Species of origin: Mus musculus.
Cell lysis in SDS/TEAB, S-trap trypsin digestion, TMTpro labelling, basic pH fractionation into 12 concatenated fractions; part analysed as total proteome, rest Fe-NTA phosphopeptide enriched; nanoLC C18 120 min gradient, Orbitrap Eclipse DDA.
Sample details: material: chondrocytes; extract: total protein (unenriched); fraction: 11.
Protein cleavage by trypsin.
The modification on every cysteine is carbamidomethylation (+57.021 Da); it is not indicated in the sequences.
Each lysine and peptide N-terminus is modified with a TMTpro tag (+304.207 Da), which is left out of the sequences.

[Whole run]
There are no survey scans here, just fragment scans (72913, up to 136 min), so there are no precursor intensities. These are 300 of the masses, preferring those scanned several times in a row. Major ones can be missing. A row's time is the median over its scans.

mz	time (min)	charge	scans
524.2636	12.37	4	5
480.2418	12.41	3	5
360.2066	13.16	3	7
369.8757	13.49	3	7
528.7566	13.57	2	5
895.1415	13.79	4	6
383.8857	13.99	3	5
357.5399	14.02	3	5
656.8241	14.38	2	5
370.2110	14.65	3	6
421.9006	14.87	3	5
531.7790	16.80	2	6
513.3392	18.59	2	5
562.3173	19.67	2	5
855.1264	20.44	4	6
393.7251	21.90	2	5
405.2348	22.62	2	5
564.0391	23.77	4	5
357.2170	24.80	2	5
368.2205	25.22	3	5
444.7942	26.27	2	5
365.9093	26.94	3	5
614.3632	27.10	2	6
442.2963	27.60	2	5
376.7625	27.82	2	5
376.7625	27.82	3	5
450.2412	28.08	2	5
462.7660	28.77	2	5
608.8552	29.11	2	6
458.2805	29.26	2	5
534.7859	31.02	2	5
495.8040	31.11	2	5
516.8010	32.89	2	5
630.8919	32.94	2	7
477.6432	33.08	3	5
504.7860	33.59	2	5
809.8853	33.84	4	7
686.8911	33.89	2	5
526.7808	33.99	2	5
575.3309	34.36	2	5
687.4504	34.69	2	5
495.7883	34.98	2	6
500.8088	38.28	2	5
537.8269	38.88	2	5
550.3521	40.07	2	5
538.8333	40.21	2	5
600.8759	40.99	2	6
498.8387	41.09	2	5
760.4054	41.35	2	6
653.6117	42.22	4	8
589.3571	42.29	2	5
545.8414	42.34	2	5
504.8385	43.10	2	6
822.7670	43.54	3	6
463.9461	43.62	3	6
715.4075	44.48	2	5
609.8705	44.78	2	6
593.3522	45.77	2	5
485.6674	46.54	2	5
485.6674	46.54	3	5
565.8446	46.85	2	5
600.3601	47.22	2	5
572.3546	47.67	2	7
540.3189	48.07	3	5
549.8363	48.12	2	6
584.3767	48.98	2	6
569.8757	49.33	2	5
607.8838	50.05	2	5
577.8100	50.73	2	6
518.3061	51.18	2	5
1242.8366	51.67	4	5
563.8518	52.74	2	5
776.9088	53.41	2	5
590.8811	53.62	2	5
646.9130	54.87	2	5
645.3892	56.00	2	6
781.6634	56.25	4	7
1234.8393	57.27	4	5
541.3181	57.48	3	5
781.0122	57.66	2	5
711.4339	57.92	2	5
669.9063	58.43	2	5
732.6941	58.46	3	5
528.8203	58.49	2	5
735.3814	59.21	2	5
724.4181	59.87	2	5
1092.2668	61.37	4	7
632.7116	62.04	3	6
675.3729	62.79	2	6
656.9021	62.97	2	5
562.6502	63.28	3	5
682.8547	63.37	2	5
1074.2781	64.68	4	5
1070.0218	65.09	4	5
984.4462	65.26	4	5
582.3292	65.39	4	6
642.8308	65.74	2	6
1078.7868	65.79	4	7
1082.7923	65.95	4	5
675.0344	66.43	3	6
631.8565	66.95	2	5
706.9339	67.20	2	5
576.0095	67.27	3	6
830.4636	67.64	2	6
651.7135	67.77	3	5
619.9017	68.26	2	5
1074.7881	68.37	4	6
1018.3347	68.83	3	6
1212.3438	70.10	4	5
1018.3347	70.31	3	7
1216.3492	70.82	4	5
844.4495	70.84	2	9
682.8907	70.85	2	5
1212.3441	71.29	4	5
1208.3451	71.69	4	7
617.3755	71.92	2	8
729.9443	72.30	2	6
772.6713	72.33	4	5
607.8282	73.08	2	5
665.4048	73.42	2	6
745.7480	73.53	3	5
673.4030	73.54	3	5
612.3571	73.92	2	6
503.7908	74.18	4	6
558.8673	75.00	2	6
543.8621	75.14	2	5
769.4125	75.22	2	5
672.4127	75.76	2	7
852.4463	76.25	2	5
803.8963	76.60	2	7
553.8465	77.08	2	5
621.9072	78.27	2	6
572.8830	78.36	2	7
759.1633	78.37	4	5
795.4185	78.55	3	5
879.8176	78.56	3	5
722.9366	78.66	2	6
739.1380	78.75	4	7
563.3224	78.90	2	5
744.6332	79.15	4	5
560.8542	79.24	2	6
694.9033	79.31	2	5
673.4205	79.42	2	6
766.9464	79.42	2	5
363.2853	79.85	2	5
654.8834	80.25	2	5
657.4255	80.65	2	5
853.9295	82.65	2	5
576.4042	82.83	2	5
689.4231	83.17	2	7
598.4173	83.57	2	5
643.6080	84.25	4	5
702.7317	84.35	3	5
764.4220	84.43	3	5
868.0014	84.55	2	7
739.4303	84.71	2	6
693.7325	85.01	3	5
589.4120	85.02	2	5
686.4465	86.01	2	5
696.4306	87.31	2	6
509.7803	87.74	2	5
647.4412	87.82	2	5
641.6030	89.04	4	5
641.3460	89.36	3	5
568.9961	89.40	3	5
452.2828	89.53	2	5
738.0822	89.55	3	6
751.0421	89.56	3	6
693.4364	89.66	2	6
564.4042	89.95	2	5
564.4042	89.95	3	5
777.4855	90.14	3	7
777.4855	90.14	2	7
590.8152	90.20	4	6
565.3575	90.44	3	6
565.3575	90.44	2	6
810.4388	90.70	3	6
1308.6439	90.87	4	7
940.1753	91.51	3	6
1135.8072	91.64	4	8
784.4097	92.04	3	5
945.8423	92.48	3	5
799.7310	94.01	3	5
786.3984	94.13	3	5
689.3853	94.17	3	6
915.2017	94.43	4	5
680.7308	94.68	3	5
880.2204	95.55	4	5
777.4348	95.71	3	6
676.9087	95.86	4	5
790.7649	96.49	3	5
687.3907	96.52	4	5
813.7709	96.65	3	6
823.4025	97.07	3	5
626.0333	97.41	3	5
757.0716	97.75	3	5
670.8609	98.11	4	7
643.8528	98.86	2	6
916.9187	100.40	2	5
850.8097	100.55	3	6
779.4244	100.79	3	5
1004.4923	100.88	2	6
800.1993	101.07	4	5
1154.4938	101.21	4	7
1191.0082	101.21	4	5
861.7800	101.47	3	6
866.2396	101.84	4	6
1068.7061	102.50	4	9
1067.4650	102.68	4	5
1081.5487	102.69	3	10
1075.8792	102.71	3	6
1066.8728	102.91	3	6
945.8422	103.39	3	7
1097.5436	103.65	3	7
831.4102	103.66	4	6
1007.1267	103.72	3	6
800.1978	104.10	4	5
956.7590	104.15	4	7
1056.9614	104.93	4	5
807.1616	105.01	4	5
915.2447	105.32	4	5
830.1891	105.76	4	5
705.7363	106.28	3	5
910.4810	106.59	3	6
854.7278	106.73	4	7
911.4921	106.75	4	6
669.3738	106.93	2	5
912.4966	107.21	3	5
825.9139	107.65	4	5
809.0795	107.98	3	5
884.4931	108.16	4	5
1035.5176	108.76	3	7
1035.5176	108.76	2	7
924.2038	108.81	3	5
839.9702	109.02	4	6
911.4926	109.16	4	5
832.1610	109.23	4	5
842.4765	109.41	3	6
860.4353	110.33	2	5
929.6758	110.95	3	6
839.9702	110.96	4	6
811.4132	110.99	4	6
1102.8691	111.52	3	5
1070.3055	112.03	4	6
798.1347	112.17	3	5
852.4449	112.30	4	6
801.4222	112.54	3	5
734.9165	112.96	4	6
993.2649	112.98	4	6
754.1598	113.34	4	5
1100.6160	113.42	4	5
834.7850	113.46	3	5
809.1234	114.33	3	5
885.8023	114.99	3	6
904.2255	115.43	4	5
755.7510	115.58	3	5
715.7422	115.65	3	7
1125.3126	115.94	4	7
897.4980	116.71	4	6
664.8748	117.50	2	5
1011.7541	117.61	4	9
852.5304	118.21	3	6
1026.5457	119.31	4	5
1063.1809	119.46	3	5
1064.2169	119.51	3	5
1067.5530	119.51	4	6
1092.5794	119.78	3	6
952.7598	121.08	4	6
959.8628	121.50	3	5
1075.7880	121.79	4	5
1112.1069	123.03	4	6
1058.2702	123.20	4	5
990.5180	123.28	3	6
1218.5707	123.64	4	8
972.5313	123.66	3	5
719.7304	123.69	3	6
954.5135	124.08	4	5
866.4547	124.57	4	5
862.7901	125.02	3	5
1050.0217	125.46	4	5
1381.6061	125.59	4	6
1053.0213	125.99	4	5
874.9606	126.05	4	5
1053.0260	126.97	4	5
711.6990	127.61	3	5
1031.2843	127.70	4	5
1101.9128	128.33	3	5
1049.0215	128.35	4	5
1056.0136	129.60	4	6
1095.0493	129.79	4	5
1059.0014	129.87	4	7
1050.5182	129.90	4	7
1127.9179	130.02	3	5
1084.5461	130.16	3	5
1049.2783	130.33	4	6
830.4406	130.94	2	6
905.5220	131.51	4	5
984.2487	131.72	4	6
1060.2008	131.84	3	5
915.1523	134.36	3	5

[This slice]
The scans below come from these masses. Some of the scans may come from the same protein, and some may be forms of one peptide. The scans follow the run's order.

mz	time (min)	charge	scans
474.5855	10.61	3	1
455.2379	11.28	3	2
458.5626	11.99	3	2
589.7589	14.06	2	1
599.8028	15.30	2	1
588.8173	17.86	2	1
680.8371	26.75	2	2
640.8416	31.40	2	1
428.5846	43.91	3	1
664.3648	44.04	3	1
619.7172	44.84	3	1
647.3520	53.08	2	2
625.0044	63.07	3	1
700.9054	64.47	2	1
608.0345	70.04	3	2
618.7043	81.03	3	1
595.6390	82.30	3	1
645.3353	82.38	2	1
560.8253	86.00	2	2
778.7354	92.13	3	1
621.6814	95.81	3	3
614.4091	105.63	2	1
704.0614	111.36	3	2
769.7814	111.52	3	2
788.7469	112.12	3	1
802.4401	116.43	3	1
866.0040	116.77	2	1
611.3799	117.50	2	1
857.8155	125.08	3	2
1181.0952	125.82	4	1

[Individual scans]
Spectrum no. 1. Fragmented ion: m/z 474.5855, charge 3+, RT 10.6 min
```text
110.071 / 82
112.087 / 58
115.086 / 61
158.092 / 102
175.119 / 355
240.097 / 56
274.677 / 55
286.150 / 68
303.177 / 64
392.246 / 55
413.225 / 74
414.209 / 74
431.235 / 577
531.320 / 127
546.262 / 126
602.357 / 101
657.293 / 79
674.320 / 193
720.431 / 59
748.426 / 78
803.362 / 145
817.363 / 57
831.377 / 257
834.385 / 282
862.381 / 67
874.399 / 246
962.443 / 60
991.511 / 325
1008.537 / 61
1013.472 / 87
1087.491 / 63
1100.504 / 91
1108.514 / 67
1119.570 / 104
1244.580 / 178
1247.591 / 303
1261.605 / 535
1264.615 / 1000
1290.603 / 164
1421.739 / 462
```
Assigned peaks: 112.09 [Imm-R-NH3], 158.09 [y(1)-NH3], 175.12 [y(1)], 274.68 [b(2)++], 286.15 [y(2)-NH3], 303.18 [y(2)], 392.25 [b(1)], 413.23 [y(3)-H2O], 414.21 [y(3)-NH3], 431.24 [y(3)], 531.32 [b(2)-NH3], 546.26 [y(4)], 602.36 [b(3)-NH3], 657.29 [y(5)-NH3], 674.32 [y(5)], 720.43 [a(4)], 748.43 [b(4)], 803.36 [y(6)], 874.40 [y(7)], 991.51 [b(6)], 1013.47 [y(8)-NH3], 1119.57 [b(7)], 1421.74 [precursor]
Best candidate: SRAEQDQQR
Est. probability: 99%
Other candidates: n/a

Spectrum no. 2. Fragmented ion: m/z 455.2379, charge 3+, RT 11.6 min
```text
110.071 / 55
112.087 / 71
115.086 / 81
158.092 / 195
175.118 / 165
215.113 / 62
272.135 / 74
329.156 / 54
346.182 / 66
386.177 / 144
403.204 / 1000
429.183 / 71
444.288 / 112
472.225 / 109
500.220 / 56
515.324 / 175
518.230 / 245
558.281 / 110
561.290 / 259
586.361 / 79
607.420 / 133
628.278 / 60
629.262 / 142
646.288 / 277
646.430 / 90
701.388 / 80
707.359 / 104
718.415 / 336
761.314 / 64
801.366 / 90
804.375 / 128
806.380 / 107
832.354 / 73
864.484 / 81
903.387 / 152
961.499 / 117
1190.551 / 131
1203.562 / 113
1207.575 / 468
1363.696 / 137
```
Assigned peaks: 112.09 [Imm-R-NH3], 158.09 [y(1)-NH3], 175.12 [y(1)], 215.11 [y(2)-NH3], 272.14 [y(3)-NH3], 329.16 [y(4)-NH3], 346.18 [y(4)], 386.18 [y(5)-NH3], 403.20 [y(5)], 515.32 [b(2)-NH3], 518.23 [y(6)], 586.36 [b(3)-NH3], 629.26 [y(7)-NH3], 646.29 [y(7)], 701.39 [b(4)-NH3], 718.42 [b(4)], 761.31 [y(8)], 832.35 [y(9)], 903.39 [y(10)], 961.50 [b(6)], 1363.70 [precursor]
Best candidate: RAADQN(deam)GGGGR
Est. probability: 99%
Other candidates: n/a

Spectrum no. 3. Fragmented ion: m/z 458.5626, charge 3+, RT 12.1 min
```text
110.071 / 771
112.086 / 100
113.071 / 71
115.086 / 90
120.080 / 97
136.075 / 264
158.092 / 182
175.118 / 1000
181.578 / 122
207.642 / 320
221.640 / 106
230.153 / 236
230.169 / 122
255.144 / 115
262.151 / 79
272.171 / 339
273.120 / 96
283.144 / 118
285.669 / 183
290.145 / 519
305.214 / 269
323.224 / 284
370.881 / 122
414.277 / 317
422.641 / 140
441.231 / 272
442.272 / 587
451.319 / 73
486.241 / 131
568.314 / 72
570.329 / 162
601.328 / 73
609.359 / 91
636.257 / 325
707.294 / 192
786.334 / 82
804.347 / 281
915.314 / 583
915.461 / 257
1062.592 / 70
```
Assigned peaks: 110.07 [Imm-H], 112.09 [Imm-R-NH3], 158.09 [y(1)-NH3], 175.12 [y(1)], 221.64 [b(1)++], 273.12 [y(2)-NH3], 285.67 [b(2)++], 290.15 [y(2)], 305.21 [cleaved tag], 414.28 [a(1)], 442.27 [b(1)], 570.33 [b(2)], 636.26 [y(6)], 707.29 [y(7)], 786.33 [y(8)-H2O], 804.35 [y(8)]
Best candidate: HQPASSGDDR
Est. probability: 99%
Other candidates: n/a

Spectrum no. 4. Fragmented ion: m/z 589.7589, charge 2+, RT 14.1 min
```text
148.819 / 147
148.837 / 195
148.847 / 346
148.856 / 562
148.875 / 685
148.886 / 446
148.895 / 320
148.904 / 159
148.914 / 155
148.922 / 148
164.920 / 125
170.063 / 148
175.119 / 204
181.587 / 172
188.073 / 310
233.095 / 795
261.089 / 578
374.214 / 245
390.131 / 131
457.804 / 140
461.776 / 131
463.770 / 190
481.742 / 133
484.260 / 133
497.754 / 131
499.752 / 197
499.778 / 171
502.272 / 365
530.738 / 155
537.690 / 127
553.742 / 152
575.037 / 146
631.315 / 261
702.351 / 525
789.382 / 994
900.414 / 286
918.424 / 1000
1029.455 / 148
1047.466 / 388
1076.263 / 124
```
Assigned peaks: -
Best candidate: no peptide assigned

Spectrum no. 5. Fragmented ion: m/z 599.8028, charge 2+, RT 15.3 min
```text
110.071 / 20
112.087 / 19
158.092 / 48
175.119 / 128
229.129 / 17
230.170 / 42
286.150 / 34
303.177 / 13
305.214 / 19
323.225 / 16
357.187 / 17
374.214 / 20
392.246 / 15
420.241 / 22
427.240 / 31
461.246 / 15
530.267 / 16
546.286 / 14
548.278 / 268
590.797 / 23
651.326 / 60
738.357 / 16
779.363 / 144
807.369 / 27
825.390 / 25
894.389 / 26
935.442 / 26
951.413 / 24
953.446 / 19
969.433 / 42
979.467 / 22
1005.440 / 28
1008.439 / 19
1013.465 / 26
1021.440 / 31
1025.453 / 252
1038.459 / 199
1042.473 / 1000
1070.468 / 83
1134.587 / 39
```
Assigned peaks: 112.09 [Imm-R-NH3], 158.09 [y(1)-NH3], 175.12 [y(1)], 229.13 [y(2)-NH3], 286.15 [y(3)-NH3], 303.18 [y(3)], 305.21 [cleaved tag], 357.19 [y(4)-NH3], 374.21 [y(4)], 392.25 [b(1)], 461.25 [y(5)], 530.27 [y(6)-H2O], 548.28 [y(6)], 590.80 [precursor-H2O++], 651.33 [b(4)], 738.36 [b(5)], 825.39 [b(6)], 935.44 [b(8)-H2O], 953.45 [b(8)]
Best candidate: SGSDSSAGAR
Est. probability: 99%
Other candidates: n/a

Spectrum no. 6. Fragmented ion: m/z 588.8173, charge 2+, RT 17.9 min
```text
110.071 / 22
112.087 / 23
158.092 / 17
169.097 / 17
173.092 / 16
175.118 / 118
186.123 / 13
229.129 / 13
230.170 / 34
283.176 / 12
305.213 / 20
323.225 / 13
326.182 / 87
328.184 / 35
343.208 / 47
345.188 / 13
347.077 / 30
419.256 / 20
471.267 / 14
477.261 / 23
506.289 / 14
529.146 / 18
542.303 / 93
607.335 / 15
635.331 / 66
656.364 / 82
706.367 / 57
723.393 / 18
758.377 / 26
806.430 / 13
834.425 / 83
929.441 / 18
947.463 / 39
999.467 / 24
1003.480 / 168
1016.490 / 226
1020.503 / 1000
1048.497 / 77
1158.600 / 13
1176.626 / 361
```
Assigned peaks: 112.09 [Imm-R-NH3], 158.09 [y(1)-NH3], 175.12 [y(1)], 229.13 [y(2)-NH3], 305.21 [cleaved tag], 326.18 [y(3)-NH3], 343.21 [y(3)], 419.26 [b(1)], 471.27 [y(4)], 506.29 [b(2)], 542.30 [y(5)], 607.34 [a(3)], 635.33 [b(3)], 706.37 [b(4)], 758.38 [y(7)], 806.43 [a(5)], 834.43 [b(5)], 1176.63 [precursor]
Best candidate: NSEAQPAR
Est. probability: 99%
Other candidates: n/a

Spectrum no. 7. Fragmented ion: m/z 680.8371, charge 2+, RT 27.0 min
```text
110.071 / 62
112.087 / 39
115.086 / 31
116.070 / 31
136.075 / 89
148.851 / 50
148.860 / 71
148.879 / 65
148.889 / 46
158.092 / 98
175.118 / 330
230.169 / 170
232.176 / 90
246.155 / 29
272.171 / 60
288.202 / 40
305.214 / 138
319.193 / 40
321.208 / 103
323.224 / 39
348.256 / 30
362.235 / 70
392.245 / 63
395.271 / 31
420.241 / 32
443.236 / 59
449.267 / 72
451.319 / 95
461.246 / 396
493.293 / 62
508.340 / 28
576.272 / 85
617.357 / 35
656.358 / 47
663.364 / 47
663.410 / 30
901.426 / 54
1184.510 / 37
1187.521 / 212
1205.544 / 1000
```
Assigned peaks: 112.09 [Imm-R-NH3], 136.08 [Imm-Y], 158.09 [y(1)-NH3], 175.12 [y(1)], 246.16 [y(2)], 305.21 [cleaved tag], 392.25 [b(1)], 443.24 [y(4)-H2O], 461.25 [y(4)], 493.29 [b(2)], 576.27 [y(5)], 656.36 [b(3)]
Best candidate: STYEDQSAR
Est. probability: 99%
Other candidates: n/a

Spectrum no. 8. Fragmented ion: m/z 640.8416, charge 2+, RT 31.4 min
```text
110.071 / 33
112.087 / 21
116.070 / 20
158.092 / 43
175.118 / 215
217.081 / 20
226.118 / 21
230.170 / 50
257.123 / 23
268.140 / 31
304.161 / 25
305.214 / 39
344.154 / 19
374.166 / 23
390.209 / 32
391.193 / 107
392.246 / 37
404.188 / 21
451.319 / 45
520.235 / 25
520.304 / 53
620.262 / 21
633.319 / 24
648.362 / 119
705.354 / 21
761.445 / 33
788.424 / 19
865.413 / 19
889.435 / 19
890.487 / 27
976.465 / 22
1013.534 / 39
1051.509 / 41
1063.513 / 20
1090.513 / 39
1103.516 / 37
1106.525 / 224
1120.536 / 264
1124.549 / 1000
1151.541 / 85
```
Assigned peaks: 112.09 [Imm-R-NH3], 158.09 [y(1)-NH3], 175.12 [y(1)], 304.16 [y(2)], 305.21 [cleaved tag], 374.17 [y(3)-NH3], 391.19 [y(3)], 392.25 [b(1)], 520.24 [y(4)], 520.30 [b(2)], 633.32 [y(5)], 648.36 [b(3)], 761.45 [b(4)], 889.44 [y(7)], 890.49 [b(5)]
Best candidate: SQQLESER
Est. probability: 99%
Other candidates: n/a

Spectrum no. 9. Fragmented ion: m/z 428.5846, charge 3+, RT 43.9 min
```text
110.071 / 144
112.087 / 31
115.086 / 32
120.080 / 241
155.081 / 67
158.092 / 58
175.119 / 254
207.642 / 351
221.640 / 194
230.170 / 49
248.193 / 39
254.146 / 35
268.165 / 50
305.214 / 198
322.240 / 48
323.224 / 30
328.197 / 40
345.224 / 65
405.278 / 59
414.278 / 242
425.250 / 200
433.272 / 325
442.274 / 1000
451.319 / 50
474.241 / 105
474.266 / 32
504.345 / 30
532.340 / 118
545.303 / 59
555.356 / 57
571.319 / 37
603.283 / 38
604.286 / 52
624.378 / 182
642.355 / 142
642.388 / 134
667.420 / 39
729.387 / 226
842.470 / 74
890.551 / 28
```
Assigned peaks: 110.07 [Imm-H], 112.09 [Imm-R-NH3], 155.08 [internal PG], 158.09 [y(1)-NH3], 175.12 [y(1)], 221.64 [b(1)++], 268.17 [internal PGL], 305.21 [cleaved tag], 328.20 [y(3)-NH3], 345.22 [y(3)], 414.28 [a(1)], 425.25 [y(4)-NH3], 442.27 [b(1)], 555.36 [b(2)], 571.32 [y(5)], 624.38 [b(3)-H2O], 642.36 [y(6)], 642.39 [b(3)], 729.39 [y(7)], 842.47 [b(5)]
Best candidate: HLSAEPGLR
Est. probability: 99%
Other candidates: n/a

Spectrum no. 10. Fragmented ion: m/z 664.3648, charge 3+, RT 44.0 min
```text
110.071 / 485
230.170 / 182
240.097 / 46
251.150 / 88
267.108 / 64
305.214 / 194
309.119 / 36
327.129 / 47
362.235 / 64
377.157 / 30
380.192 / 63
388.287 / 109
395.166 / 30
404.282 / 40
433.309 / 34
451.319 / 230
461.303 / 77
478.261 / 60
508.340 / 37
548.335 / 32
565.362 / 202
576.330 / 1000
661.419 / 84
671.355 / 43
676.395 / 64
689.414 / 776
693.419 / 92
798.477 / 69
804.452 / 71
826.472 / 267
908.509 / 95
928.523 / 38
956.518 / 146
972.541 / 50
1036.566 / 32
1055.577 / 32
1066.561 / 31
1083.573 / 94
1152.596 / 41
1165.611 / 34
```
Assigned peaks: 110.07 [Imm-H], 251.15 [internal LH], 267.11 [internal HE], 305.21 [cleaved tag], 362.24 [b(1)], 377.16 [internal HEQ-H2O], 380.19 [internal LHE], 395.17 [internal HEQ], 433.31 [a(2)], 451.32 [y(1)], 461.30 [b(2)], 478.26 [b(6)++], 548.34 [a(3)], 565.36 [y(2)], 576.33 [b(3)], 661.42 [a(4)], 676.40 [y(3)-NH3], 689.41 [b(4)], 693.42 [y(3)], 798.48 [a(5)], 804.45 [y(4)-NH3], 826.47 [b(5)], 908.51 [y(5)], 1036.57 [y(6)], 1055.58 [a(7)], 1083.57 [b(7)], 1152.60 [b(8)-H2O], 1165.61 [y(7)]
Best candidate: GVDLHEQSQQNK
Est. probability: 99%
Other candidates: n/a

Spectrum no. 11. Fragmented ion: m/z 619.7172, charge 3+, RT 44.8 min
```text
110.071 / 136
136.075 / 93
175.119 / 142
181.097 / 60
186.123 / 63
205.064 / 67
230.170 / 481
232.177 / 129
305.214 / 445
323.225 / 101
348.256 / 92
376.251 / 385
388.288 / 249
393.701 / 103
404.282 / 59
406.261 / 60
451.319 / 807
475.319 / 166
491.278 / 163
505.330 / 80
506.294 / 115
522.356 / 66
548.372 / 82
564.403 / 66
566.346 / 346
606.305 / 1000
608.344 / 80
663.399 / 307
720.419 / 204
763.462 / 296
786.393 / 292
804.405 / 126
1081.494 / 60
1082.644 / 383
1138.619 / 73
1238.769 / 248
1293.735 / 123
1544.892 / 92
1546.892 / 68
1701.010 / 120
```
Assigned peaks: 305.21 [cleaved tag], 451.32 [y(1)], 564.40 [y(2)], 1293.74 [b(6)]
Best candidate: KEQANNIK
Est. probability: 35%
Other candidates: LGPDSEKAK (10%); something unlisted (55%)

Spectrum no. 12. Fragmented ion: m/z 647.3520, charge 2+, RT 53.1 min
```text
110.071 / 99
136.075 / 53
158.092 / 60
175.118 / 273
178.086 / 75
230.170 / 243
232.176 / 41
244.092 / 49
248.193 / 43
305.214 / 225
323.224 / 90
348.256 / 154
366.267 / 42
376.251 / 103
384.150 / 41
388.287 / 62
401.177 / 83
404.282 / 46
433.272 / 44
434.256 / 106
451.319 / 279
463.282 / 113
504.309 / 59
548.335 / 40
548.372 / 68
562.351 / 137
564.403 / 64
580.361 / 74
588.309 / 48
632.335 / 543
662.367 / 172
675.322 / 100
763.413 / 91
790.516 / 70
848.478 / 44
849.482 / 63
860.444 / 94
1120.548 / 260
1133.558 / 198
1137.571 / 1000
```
Assigned peaks: 158.09 [y(1)-NH3], 175.12 [y(1)], 305.21 [cleaved tag], 401.18 [y(3)-NH3], 434.26 [b(1)], 632.34 [y(5)], 662.37 [b(3)], 763.41 [b(4)], 860.44 [y(7)]
Best candidate: EIDTLNER
Est. probability: 99%
Other candidates: n/a

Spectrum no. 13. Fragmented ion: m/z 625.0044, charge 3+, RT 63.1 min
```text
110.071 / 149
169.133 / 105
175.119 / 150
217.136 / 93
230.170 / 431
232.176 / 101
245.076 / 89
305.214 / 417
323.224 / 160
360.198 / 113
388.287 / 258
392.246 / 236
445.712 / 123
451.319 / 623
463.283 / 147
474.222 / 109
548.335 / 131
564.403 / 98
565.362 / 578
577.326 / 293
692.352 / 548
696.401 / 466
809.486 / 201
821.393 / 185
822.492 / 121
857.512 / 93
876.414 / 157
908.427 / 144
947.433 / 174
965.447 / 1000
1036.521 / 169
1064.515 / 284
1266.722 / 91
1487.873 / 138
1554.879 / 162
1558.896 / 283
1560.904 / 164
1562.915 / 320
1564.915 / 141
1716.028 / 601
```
Assigned peaks: 245.08 [internal DE], 305.21 [cleaved tag], 392.25 [b(1)], 451.32 [y(1)], 463.28 [b(2)], 548.34 [y(2)-NH3], 565.36 [y(2)], 577.33 [b(3)], 692.35 [b(4)], 696.40 [y(3)], 809.49 [y(4)], 821.39 [b(5)], 908.43 [b(6)], 947.43 [b(7)-H2O], 965.45 [b(7)], 1036.52 [a(8)], 1064.52 [b(8)]
Best candidate: SANDESGVIMNK
Est. probability: 99%
Other candidates: n/a

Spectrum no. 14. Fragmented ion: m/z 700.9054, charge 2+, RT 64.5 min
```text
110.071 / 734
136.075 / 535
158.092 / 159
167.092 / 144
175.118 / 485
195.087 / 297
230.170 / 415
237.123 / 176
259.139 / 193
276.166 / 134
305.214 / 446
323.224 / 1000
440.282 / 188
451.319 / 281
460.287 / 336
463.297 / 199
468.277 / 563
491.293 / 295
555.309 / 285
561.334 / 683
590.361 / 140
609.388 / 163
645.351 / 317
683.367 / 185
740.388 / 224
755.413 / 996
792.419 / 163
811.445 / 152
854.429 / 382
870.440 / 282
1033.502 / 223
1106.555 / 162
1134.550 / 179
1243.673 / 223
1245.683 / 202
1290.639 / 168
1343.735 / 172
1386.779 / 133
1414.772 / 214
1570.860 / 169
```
Assigned peaks: 305.21 [cleaved tag], 451.32 [y(1)], 463.30 [a(1)], 491.29 [b(1)], 590.36 [b(2)], 609.39 [y(3)], 792.42 [b(4)], 811.45 [y(5)]
Best candidate: WVSDSAK
Est. probability: 90%
Other candidates: n/a

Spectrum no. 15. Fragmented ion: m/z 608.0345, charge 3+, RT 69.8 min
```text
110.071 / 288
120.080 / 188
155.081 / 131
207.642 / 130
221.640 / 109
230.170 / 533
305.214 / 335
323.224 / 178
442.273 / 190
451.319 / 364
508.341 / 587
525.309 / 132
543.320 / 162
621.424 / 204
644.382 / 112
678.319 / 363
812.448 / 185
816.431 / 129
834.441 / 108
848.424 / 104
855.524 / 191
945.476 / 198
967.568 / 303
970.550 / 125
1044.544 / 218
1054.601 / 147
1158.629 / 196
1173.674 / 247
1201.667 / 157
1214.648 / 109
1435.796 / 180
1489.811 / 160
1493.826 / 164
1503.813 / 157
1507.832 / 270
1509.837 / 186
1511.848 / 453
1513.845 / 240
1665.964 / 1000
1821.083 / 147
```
Assigned peaks: 120.08 [Imm-F], 305.21 [cleaved tag], 451.32 [y(1)], 508.34 [y(2)], 621.42 [y(3)], 855.52 [y(5)], 967.57 [b(3)], 970.55 [y(6)], 1054.60 [b(4)], 1173.67 [a(5)], 1201.67 [b(5)]
Best candidate: KDDSFLGK
Est. probability: 99%
Other candidates: n/a

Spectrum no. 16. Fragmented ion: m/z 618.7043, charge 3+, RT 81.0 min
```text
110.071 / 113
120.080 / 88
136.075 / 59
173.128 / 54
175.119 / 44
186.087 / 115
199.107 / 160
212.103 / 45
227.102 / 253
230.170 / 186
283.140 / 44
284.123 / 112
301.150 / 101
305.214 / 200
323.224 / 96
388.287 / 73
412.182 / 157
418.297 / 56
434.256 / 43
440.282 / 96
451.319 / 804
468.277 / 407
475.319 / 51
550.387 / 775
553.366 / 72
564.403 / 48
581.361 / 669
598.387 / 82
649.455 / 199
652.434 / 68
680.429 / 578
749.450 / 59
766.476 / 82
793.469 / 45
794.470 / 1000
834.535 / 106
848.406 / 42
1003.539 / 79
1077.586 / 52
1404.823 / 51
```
Assigned peaks: 136.08 [Imm-Y], 186.09 [internal GQ], 199.11 [internal PE-CO], 212.10 [internal NP], 227.10 [internal PE], 284.12 [internal PEG], 305.21 [cleaved tag], 412.18 [internal PEGQ], 440.28 [a(1)], 451.32 [y(1)], 468.28 [b(1)], 550.39 [y(2)], 553.37 [a(2)], 581.36 [b(2)], 649.46 [y(3)], 652.43 [a(3)], 680.43 [b(3)], 766.48 [a(4)], 794.47 [b(4)], 834.54 [y(5)], 1003.54 [b(6)-NH3], 1077.59 [b(7)]
Best candidate: YLVNPEGQVVK
Est. probability: 99%
Other candidates: n/a

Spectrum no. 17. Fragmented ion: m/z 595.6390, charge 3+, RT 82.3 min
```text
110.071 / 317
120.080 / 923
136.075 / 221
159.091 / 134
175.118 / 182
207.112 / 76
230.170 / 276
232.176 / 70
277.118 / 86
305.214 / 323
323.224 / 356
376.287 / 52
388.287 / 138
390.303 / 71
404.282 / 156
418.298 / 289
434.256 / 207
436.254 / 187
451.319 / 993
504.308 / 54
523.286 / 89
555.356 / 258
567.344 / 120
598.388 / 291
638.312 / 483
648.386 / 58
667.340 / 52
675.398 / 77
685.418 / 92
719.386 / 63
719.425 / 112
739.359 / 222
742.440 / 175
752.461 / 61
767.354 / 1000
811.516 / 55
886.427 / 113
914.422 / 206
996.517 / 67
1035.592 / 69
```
Assigned peaks: 120.08 [Imm-F], 277.12 [internal EF], 305.21 [cleaved tag], 436.25 [b(1)], 451.32 [y(1)], 523.29 [b(2)], 598.39 [y(2)], 638.31 [b(3)], 685.42 [y(3)], 739.36 [a(4)], 742.44 [y(4)], 767.35 [b(4)], 886.43 [a(5)], 914.42 [b(5)]
Best candidate: MSDEFEGSFK
Est. probability: 99%
Other candidates: n/a

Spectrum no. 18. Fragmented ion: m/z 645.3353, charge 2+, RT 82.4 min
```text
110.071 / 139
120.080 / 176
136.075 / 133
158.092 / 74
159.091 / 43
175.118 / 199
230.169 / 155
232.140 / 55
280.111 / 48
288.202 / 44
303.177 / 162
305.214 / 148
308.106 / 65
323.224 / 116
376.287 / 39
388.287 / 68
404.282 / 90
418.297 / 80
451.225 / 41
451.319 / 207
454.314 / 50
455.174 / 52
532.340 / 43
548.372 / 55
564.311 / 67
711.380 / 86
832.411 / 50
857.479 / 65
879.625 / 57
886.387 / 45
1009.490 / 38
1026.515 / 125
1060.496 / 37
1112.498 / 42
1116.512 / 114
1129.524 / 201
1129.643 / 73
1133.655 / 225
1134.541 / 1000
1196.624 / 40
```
Assigned peaks: 120.08 [Imm-F], 158.09 [y(1)-NH3], 175.12 [y(1)], 232.14 [y(2)], 303.18 [y(3)], 305.21 [cleaved tag], 376.29 [a(1)], 404.28 [b(1)], 455.17 [internal CFF], 564.31 [b(2)], 711.38 [b(3)], 886.39 [y(7)]
Best candidate: VCFFEAGR
Est. probability: 99%
Other candidates: n/a

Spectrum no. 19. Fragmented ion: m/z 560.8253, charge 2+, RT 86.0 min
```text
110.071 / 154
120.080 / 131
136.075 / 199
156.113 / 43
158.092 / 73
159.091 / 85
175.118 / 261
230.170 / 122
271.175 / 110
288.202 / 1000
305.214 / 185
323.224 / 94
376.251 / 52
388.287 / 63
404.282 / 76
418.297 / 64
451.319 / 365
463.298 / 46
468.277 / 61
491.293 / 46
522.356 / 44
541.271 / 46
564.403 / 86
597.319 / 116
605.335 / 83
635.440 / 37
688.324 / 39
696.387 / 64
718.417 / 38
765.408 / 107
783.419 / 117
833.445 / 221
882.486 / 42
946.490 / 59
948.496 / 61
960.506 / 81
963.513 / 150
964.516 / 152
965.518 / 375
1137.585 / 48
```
Assigned peaks: 158.09 [y(1)-NH3], 159.09 [Imm-W], 175.12 [y(1)], 271.18 [y(2)-NH3], 288.20 [y(2)], 305.21 [cleaved tag], 463.30 [a(1)], 491.29 [b(1)], 605.34 [b(3)], 718.42 [b(4)], 833.45 [b(5)]
Best candidate: WGGLDLR
Est. probability: 98%
Other candidates: n/a

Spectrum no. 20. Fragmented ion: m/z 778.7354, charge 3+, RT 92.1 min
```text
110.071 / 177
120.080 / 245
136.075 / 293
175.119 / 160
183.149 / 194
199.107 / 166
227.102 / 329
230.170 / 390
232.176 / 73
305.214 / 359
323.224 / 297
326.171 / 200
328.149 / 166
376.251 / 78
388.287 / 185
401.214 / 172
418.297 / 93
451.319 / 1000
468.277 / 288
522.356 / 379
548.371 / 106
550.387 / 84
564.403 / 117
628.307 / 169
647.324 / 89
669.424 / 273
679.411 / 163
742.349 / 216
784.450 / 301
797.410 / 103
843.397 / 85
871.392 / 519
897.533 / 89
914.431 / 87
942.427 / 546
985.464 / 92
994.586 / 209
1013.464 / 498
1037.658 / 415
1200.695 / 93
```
Assigned peaks: 120.08 [Imm-F], 136.08 [Imm-Y], 199.11 [internal TP], 227.10 [internal PE], 305.21 [cleaved tag], 326.17 [internal PLD], 328.15 [internal PET], 451.32 [y(1)], 468.28 [b(1)], 522.36 [y(2)], 628.31 [b(2)], 669.42 [y(3)], 742.35 [b(3)], 784.45 [y(4)], 843.40 [a(4)], 871.39 [b(4)], 897.53 [y(5)], 914.43 [a(5)], 942.43 [b(5)], 985.46 [a(6)], 994.59 [y(6)], 1013.46 [b(6)]
Best candidate: YCNEAAPETPLDFAK
Est. probability: 99%
Other candidates: n/a

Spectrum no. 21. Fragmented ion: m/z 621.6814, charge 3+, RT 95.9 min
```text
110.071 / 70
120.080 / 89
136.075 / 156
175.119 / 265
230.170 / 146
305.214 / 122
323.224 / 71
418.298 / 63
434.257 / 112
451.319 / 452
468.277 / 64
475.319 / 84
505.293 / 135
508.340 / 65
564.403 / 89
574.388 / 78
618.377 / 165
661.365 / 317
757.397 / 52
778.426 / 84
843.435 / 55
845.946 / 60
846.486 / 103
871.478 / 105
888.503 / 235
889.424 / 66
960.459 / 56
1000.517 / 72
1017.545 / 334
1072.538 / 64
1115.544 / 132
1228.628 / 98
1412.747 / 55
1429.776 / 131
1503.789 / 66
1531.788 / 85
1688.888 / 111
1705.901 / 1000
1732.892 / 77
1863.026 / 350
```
Assigned peaks: 120.08 [Imm-F], 175.12 [y(1)], 305.21 [cleaved tag], 434.26 [b(1)], 505.29 [b(2)], 618.38 [b(3)], 661.37 [y(5)], 846.49 [b(5)], 871.48 [y(7)-NH3], 888.50 [y(7)], 1000.52 [y(8)-NH3], 1017.55 [y(8)], 1115.54 [y(9)-NH3], 1228.63 [y(10)-NH3], 1412.75 [y(12)-NH3], 1429.78 [y(12)], 1863.03 [precursor]
Best candidate: EALLDEARPLFER
Est. probability: 99%
Other candidates: n/a

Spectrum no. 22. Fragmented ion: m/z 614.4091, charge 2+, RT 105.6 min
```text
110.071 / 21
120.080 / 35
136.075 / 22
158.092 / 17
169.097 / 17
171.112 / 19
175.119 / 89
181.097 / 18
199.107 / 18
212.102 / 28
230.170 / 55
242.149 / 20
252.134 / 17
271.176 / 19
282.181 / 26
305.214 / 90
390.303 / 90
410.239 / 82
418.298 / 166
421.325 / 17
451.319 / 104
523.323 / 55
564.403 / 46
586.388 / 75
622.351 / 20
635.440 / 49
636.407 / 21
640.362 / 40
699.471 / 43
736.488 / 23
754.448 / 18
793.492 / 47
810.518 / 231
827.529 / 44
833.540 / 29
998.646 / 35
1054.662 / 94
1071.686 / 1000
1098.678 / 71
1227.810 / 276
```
Assigned peaks: 158.09 [y(1)-NH3], 175.12 [y(1)], 271.18 [y(2)-NH3], 282.18 [internal PAL], 305.21 [cleaved tag], 390.30 [a(1)], 410.24 [internal PALQ], 418.30 [b(1)], 523.32 [internal PALQI], 586.39 [b(3)], 636.41 [internal PALQIL], 699.47 [b(4)], 793.49 [y(7)-NH3], 810.52 [y(7)], 827.53 [b(5)], 1227.81 [precursor]
Best candidate: IPALQILR
Est. probability: 99%
Other candidates: n/a

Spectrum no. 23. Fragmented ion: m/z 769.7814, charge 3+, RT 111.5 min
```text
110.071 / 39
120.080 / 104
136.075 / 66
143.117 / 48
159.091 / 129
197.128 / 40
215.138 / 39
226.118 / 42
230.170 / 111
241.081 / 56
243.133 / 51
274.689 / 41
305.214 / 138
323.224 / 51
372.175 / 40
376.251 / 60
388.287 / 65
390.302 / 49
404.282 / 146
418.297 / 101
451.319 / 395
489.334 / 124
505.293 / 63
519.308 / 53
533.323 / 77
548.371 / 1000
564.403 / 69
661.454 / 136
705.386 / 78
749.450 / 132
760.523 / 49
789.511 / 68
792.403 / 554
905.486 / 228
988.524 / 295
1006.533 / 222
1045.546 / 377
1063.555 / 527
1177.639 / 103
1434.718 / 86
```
Assigned peaks: 197.13 [internal IT-H2O], 215.14 [internal IT], 243.13 [internal IE], 274.69 [y(2)++], 305.21 [cleaved tag], 372.18 [internal IEE], 404.28 [b(1)], 451.32 [y(1)], 533.32 [b(2)], 548.37 [y(2)], 661.45 [y(3)], 760.52 [y(4)], 792.40 [b(5)], 905.49 [b(6)], 988.52 [b(7)-H2O], 1006.53 [b(7)], 1045.55 [b(8)-H2O], 1063.56 [b(8)], 1434.72 [b(11)]
Best candidate: VEGSDITGIEEIVIPK
Est. probability: 99%
Other candidates: n/a

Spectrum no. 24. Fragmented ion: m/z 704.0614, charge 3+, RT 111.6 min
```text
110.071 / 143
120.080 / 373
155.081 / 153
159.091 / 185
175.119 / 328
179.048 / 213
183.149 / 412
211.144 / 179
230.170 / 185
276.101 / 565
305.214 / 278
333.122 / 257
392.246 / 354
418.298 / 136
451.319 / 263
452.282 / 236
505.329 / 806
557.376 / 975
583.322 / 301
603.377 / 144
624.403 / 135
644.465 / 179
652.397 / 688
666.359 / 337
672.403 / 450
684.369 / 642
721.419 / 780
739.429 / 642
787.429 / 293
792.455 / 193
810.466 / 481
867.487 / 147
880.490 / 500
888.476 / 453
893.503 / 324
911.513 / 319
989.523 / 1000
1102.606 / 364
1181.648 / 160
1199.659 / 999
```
Assigned peaks: 120.08 [Imm-F], 175.12 [y(1)], 183.15 [internal PL-CO], 211.14 [internal PL], 305.21 [cleaved tag], 392.25 [b(1)], 505.33 [b(2)], 557.38 [y(5)], 624.40 [a(3)], 652.40 [b(3)], 672.40 [y(6)], 721.42 [b(4)-H2O], 739.43 [b(4)], 787.43 [y(7)], 792.46 [b(5)-H2O], 810.47 [b(5)], 888.48 [y(8)], 893.50 [b(6)-H2O], 911.51 [b(6)], 989.52 [y(9)], 1102.61 [y(10)], 1181.65 [y(11)-H2O], 1199.66 [y(11)]
Best candidate: SLFSATPLTTDDGVLLR
Est. probability: 99%
Other candidates: n/a

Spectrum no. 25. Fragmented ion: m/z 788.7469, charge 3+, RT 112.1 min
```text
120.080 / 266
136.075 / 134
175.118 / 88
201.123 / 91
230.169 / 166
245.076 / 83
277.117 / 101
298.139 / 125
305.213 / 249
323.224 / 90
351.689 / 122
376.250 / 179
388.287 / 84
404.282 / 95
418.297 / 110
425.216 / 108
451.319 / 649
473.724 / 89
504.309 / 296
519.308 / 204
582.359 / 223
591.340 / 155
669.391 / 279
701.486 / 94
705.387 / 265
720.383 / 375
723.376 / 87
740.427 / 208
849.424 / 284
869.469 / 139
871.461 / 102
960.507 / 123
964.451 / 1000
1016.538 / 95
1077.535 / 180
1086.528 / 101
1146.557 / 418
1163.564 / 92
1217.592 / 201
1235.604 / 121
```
Assigned peaks: 120.08 [Imm-F], 201.12 [internal LS], 245.08 [internal ED], 277.12 [internal FE], 305.21 [cleaved tag], 376.25 [b(1)], 451.32 [y(1)], 504.31 [b(2)], 582.36 [y(2)], 591.34 [b(3)], 669.39 [y(3)], 720.38 [b(4)], 740.43 [y(4)], 849.42 [b(5)], 869.47 [y(5)], 964.45 [b(6)], 1016.54 [y(6)], 1077.54 [b(7)], 1146.56 [b(8)-H2O], 1217.59 [b(9)-H2O], 1235.60 [b(9)]
Best candidate: AQSEEDLSALFEASMK
Est. probability: 99%
Other candidates: n/a

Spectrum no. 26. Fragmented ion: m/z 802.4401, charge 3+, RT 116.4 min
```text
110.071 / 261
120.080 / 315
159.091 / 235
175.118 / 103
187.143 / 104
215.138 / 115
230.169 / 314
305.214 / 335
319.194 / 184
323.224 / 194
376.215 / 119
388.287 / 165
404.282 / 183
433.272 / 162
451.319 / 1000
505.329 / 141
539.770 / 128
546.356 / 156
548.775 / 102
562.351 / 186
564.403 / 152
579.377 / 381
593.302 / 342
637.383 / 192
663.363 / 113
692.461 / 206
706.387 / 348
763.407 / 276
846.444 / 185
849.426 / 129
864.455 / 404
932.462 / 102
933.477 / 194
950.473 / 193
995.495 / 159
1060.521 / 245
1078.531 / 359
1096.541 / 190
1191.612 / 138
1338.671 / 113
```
Assigned peaks: 120.08 [Imm-F], 187.14 [internal TI-CO], 215.14 [internal TI], 305.21 [cleaved tag], 433.27 [b(1)], 451.32 [y(1)], 562.35 [y(2)-NH3], 579.38 [y(2)], 593.30 [b(2)], 692.46 [y(3)], 706.39 [b(3)], 763.41 [b(4)], 846.44 [b(5)-H2O], 864.46 [b(5)], 995.50 [b(6)], 1078.53 [b(7)-H2O], 1096.54 [b(7)], 1191.61 [b(8)-H2O], 1338.67 [b(9)]
Best candidate: QCIGTMTIEIDFLQK
Est. probability: 99%
Other candidates: n/a

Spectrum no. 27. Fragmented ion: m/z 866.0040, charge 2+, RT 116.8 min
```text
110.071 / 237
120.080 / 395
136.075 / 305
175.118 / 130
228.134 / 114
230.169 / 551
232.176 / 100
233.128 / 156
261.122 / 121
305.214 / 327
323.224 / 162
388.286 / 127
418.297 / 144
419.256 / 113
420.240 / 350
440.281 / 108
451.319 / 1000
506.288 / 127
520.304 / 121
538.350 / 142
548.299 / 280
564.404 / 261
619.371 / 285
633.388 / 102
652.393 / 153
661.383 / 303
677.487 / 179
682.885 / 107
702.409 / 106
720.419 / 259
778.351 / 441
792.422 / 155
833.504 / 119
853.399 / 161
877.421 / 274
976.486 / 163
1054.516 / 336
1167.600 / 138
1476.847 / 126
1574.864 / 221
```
Assigned peaks: 120.08 [Imm-F], 305.21 [cleaved tag], 420.24 [b(1)], 451.32 [y(1)], 520.30 [a(2)], 548.30 [b(2)], 564.40 [y(2)], 633.39 [a(3)], 661.38 [b(3)], 677.49 [y(3)], 792.42 [b(4)], 1054.52 [b(6)], 1167.60 [b(7)]
Best candidate: DQLMFDLLK
Est. probability: 99%
Other candidates: n/a

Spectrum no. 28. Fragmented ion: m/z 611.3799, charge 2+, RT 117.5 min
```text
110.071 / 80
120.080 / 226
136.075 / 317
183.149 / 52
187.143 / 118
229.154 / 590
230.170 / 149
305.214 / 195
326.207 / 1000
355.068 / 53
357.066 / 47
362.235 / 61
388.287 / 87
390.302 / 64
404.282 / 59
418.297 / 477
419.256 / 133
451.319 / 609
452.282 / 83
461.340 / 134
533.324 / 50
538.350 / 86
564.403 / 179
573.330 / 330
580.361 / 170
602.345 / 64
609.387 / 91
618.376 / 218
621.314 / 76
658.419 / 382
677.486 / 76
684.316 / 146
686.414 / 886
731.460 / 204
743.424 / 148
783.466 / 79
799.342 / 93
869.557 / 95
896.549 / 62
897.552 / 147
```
Assigned peaks: 229.15 [y(2)], 305.21 [cleaved tag], 326.21 [y(3)], 362.24 [b(1)], 419.26 [b(2)], 573.33 [b(4)], 658.42 [a(5)], 686.41 [b(5)], 783.47 [b(6)], 896.55 [b(7)]
Best candidate: GGPGLPLPPL
Est. probability: 99%
Other candidates: n/a

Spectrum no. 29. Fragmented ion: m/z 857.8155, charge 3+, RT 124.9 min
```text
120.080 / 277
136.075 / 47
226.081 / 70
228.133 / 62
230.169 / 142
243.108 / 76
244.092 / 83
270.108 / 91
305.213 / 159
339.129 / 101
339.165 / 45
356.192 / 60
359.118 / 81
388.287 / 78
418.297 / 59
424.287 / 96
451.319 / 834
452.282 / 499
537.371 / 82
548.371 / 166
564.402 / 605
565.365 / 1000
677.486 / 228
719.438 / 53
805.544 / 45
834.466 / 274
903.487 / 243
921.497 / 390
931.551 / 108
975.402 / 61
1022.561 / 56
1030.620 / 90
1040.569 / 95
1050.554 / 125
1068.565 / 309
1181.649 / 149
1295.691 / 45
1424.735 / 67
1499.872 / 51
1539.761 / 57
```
Assigned peaks: 120.08 [Imm-F], 226.08 [internal NE-H2O], 228.13 [internal LN], 243.11 [internal NQ], 244.09 [internal NE], 270.11 [internal PGD], 305.21 [cleaved tag], 356.19 [internal LNQ], 359.12 [internal NED], 424.29 [a(1)], 451.32 [y(1)], 452.28 [b(1)], 537.37 [a(2)], 564.40 [y(2)], 565.37 [b(2)], 677.49 [y(3)], 719.44 [b(4)], 805.54 [y(4)], 834.47 [b(5)], 903.49 [b(6)-H2O], 921.50 [b(6)], 1040.57 [a(7)], 1050.55 [b(7)-H2O], 1068.57 [b(7)], 1181.65 [b(8)], 1295.69 [b(9)], 1424.74 [b(10)], 1539.76 [b(11)]
Best candidate: FLPGDSFLNEDLNQLIK
Est. probability: 99%
Other candidates: n/a

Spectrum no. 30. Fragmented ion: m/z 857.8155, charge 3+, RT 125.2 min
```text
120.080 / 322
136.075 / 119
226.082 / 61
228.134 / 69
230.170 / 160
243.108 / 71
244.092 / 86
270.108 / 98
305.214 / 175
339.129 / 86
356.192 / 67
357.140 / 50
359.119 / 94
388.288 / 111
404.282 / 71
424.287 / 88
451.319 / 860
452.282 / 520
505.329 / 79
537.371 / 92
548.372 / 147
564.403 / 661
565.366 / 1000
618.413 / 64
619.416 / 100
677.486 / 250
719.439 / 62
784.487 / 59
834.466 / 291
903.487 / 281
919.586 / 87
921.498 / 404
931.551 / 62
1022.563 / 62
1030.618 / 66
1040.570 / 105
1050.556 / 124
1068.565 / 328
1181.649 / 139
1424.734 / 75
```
Same precursor as scan 29 and at about the same time. Recurring here: that scan's b(5), b(6), b(7), b(8), b(10), y(1), y(2) and y(3).
Assigned peaks: 120.08 [Imm-F], 226.08 [internal NE-H2O], 228.13 [internal LN], 243.11 [internal NQ], 244.09 [internal NE], 270.11 [internal PGD], 305.21 [cleaved tag], 356.19 [internal LNQ], 357.14 [internal PGDS], 359.12 [internal NED], 424.29 [a(1)], 451.32 [y(1)], 452.28 [b(1)], 537.37 [a(2)], 564.40 [y(2)], 565.37 [b(2)], 677.49 [y(3)], 719.44 [b(4)], 834.47 [b(5)], 903.49 [b(6)-H2O], 919.59 [y(5)], 921.50 [b(6)], 1040.57 [a(7)], 1050.56 [b(7)-H2O], 1068.57 [b(7)], 1181.65 [b(8)], 1424.73 [b(10)]
Best candidate: FLPGDSFLNEDLNQLIK
Est. probability: 99%
Other candidates: n/a

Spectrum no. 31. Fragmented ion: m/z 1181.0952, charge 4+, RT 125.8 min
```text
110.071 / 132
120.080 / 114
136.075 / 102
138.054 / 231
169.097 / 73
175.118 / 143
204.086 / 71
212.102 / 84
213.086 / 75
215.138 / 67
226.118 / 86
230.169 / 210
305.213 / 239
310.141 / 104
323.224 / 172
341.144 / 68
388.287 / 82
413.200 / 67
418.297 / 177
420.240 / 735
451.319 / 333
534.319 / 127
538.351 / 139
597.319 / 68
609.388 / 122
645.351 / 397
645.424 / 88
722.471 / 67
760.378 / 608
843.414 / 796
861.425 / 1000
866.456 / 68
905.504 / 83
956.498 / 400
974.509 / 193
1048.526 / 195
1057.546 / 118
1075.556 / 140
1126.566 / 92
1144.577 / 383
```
Assigned peaks: 169.10 [internal PA], 213.09 [internal PD], 215.14 [internal TI], 226.12 [internal PQ], 305.21 [cleaved tag], 310.14 [internal PPD], 341.14 [internal PQD], 420.24 [b(1)], 451.32 [y(1)], 538.35 [y(2)], 609.39 [y(3)], 645.35 [b(3)], 722.47 [y(4)], 760.38 [b(4)], 843.41 [b(5)-H2O], 861.43 [b(5)], 956.50 [b(6)-H2O], 974.51 [b(6)], 1057.55 [b(7)-H2O], 1075.56 [b(7)], 1144.58 [b(8)-H2O]
Best candidate: DPQDTITSLILLPPDILDNREDDCEEPAEEMQLASK at M+2
Est. probability: 90%
Other candidates: n/a

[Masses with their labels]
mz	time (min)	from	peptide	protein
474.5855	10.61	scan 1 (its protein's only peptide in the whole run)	SRAEQDQQR	Kifc1 (rests on one peptide)
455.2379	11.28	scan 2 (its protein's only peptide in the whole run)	RAADQN(deam)GGGGR	Derl1 (rests on one peptide)
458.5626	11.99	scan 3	HQPASSGDDR	Birc6
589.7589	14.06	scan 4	not assigned	-
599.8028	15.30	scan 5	SGSDSSAGAR	Birc6
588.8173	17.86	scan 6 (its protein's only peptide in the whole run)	NSEAQPAR	Scap (rests on one peptide)
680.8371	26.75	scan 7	STYEDQSAR	Ptcd3
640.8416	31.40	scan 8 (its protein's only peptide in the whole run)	SQQLESER	Cip2a (rests on one peptide)
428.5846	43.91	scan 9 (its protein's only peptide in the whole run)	HLSAEPGLR	Lmf2 (rests on one peptide)
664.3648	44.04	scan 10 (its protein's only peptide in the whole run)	GVDLHEQSQQNK	Rab5b (rests on one peptide)
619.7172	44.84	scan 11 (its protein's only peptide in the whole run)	KEQANNIK (only a guess)	Pus3, if the peptide is right (rests on one peptide)
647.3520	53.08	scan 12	EIDTLNER	Wdr37
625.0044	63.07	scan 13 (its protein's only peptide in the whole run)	SANDESGVIMNK	Raet1a (or a close relative) (rests on one peptide)
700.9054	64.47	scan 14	WVSDSAK	Birc6
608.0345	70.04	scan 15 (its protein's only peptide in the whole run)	KDDSFLGK	Parva (rests on one peptide)
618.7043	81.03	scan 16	YLVNPEGQVVK	Gpx8
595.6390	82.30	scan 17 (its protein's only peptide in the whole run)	MSDEFEGSFK	Bad (rests on one peptide)
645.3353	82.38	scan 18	VCFFEAGR	Birc6
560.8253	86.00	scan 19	WGGLDLR	Scaf1
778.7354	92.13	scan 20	YCNEAAPETPLDFAK	Noc3l
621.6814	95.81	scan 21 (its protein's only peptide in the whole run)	EALLDEARPLFER	Dohh (rests on one peptide)
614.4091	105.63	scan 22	IPALQILR	Ptcd3
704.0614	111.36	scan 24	SLFSATPLTTDDGVLLR	Birc6
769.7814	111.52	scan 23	VEGSDITGIEEIVIPK	Ptcd3
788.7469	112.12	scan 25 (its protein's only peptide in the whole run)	AQSEEDLSALFEASMK	Adhfe1 (rests on one peptide)
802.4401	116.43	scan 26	QCIGTMTIEIDFLQK	Nsf
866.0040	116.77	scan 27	DQLMFDLLK	Birc6
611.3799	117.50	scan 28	GGPGLPLPPL	Scaf1
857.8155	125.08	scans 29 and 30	FLPGDSFLNEDLNQLIK	Noc3l
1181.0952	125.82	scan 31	DPQDTITSLILLPPDILDNREDDCEEPAEEMQLASK at M+2	Birc6

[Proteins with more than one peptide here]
- Scans 3, 5, 14, 18, 24, 27 and 31: 7 peptides of Dual E2 ubiquitin-conjugating enzyme/E3 ubiquitin-protein ligase BIRC6 (Birc6, O88738). These scans cover residues 319-328, 855-890, 1396-1403, 2904-2913, 2939-2947, 3479-3485 and 4243-4259 of its 4882 residues.
- Scans 7, 22 and 23: 3 peptides of Small ribosomal subunit protein mS39 (Ptcd3, Q14C51). These scans cover residues 47-62, 350-357 and 557-565 of its 685 residues.
- Scans 19 and 28: 2 peptides of Splicing factor, arginine/serine-rich 19 (Scaf1, Q5U4C3). These scans cover residues 470-476 and 1247-1256 of its 1256 residues.
- Scans 20, 29 and 30: 2 peptides of Nucleolar complex protein 3 homolog (Noc3l, Q8VI84). These scans cover residues 760-776 and 778-792 of its 807 residues.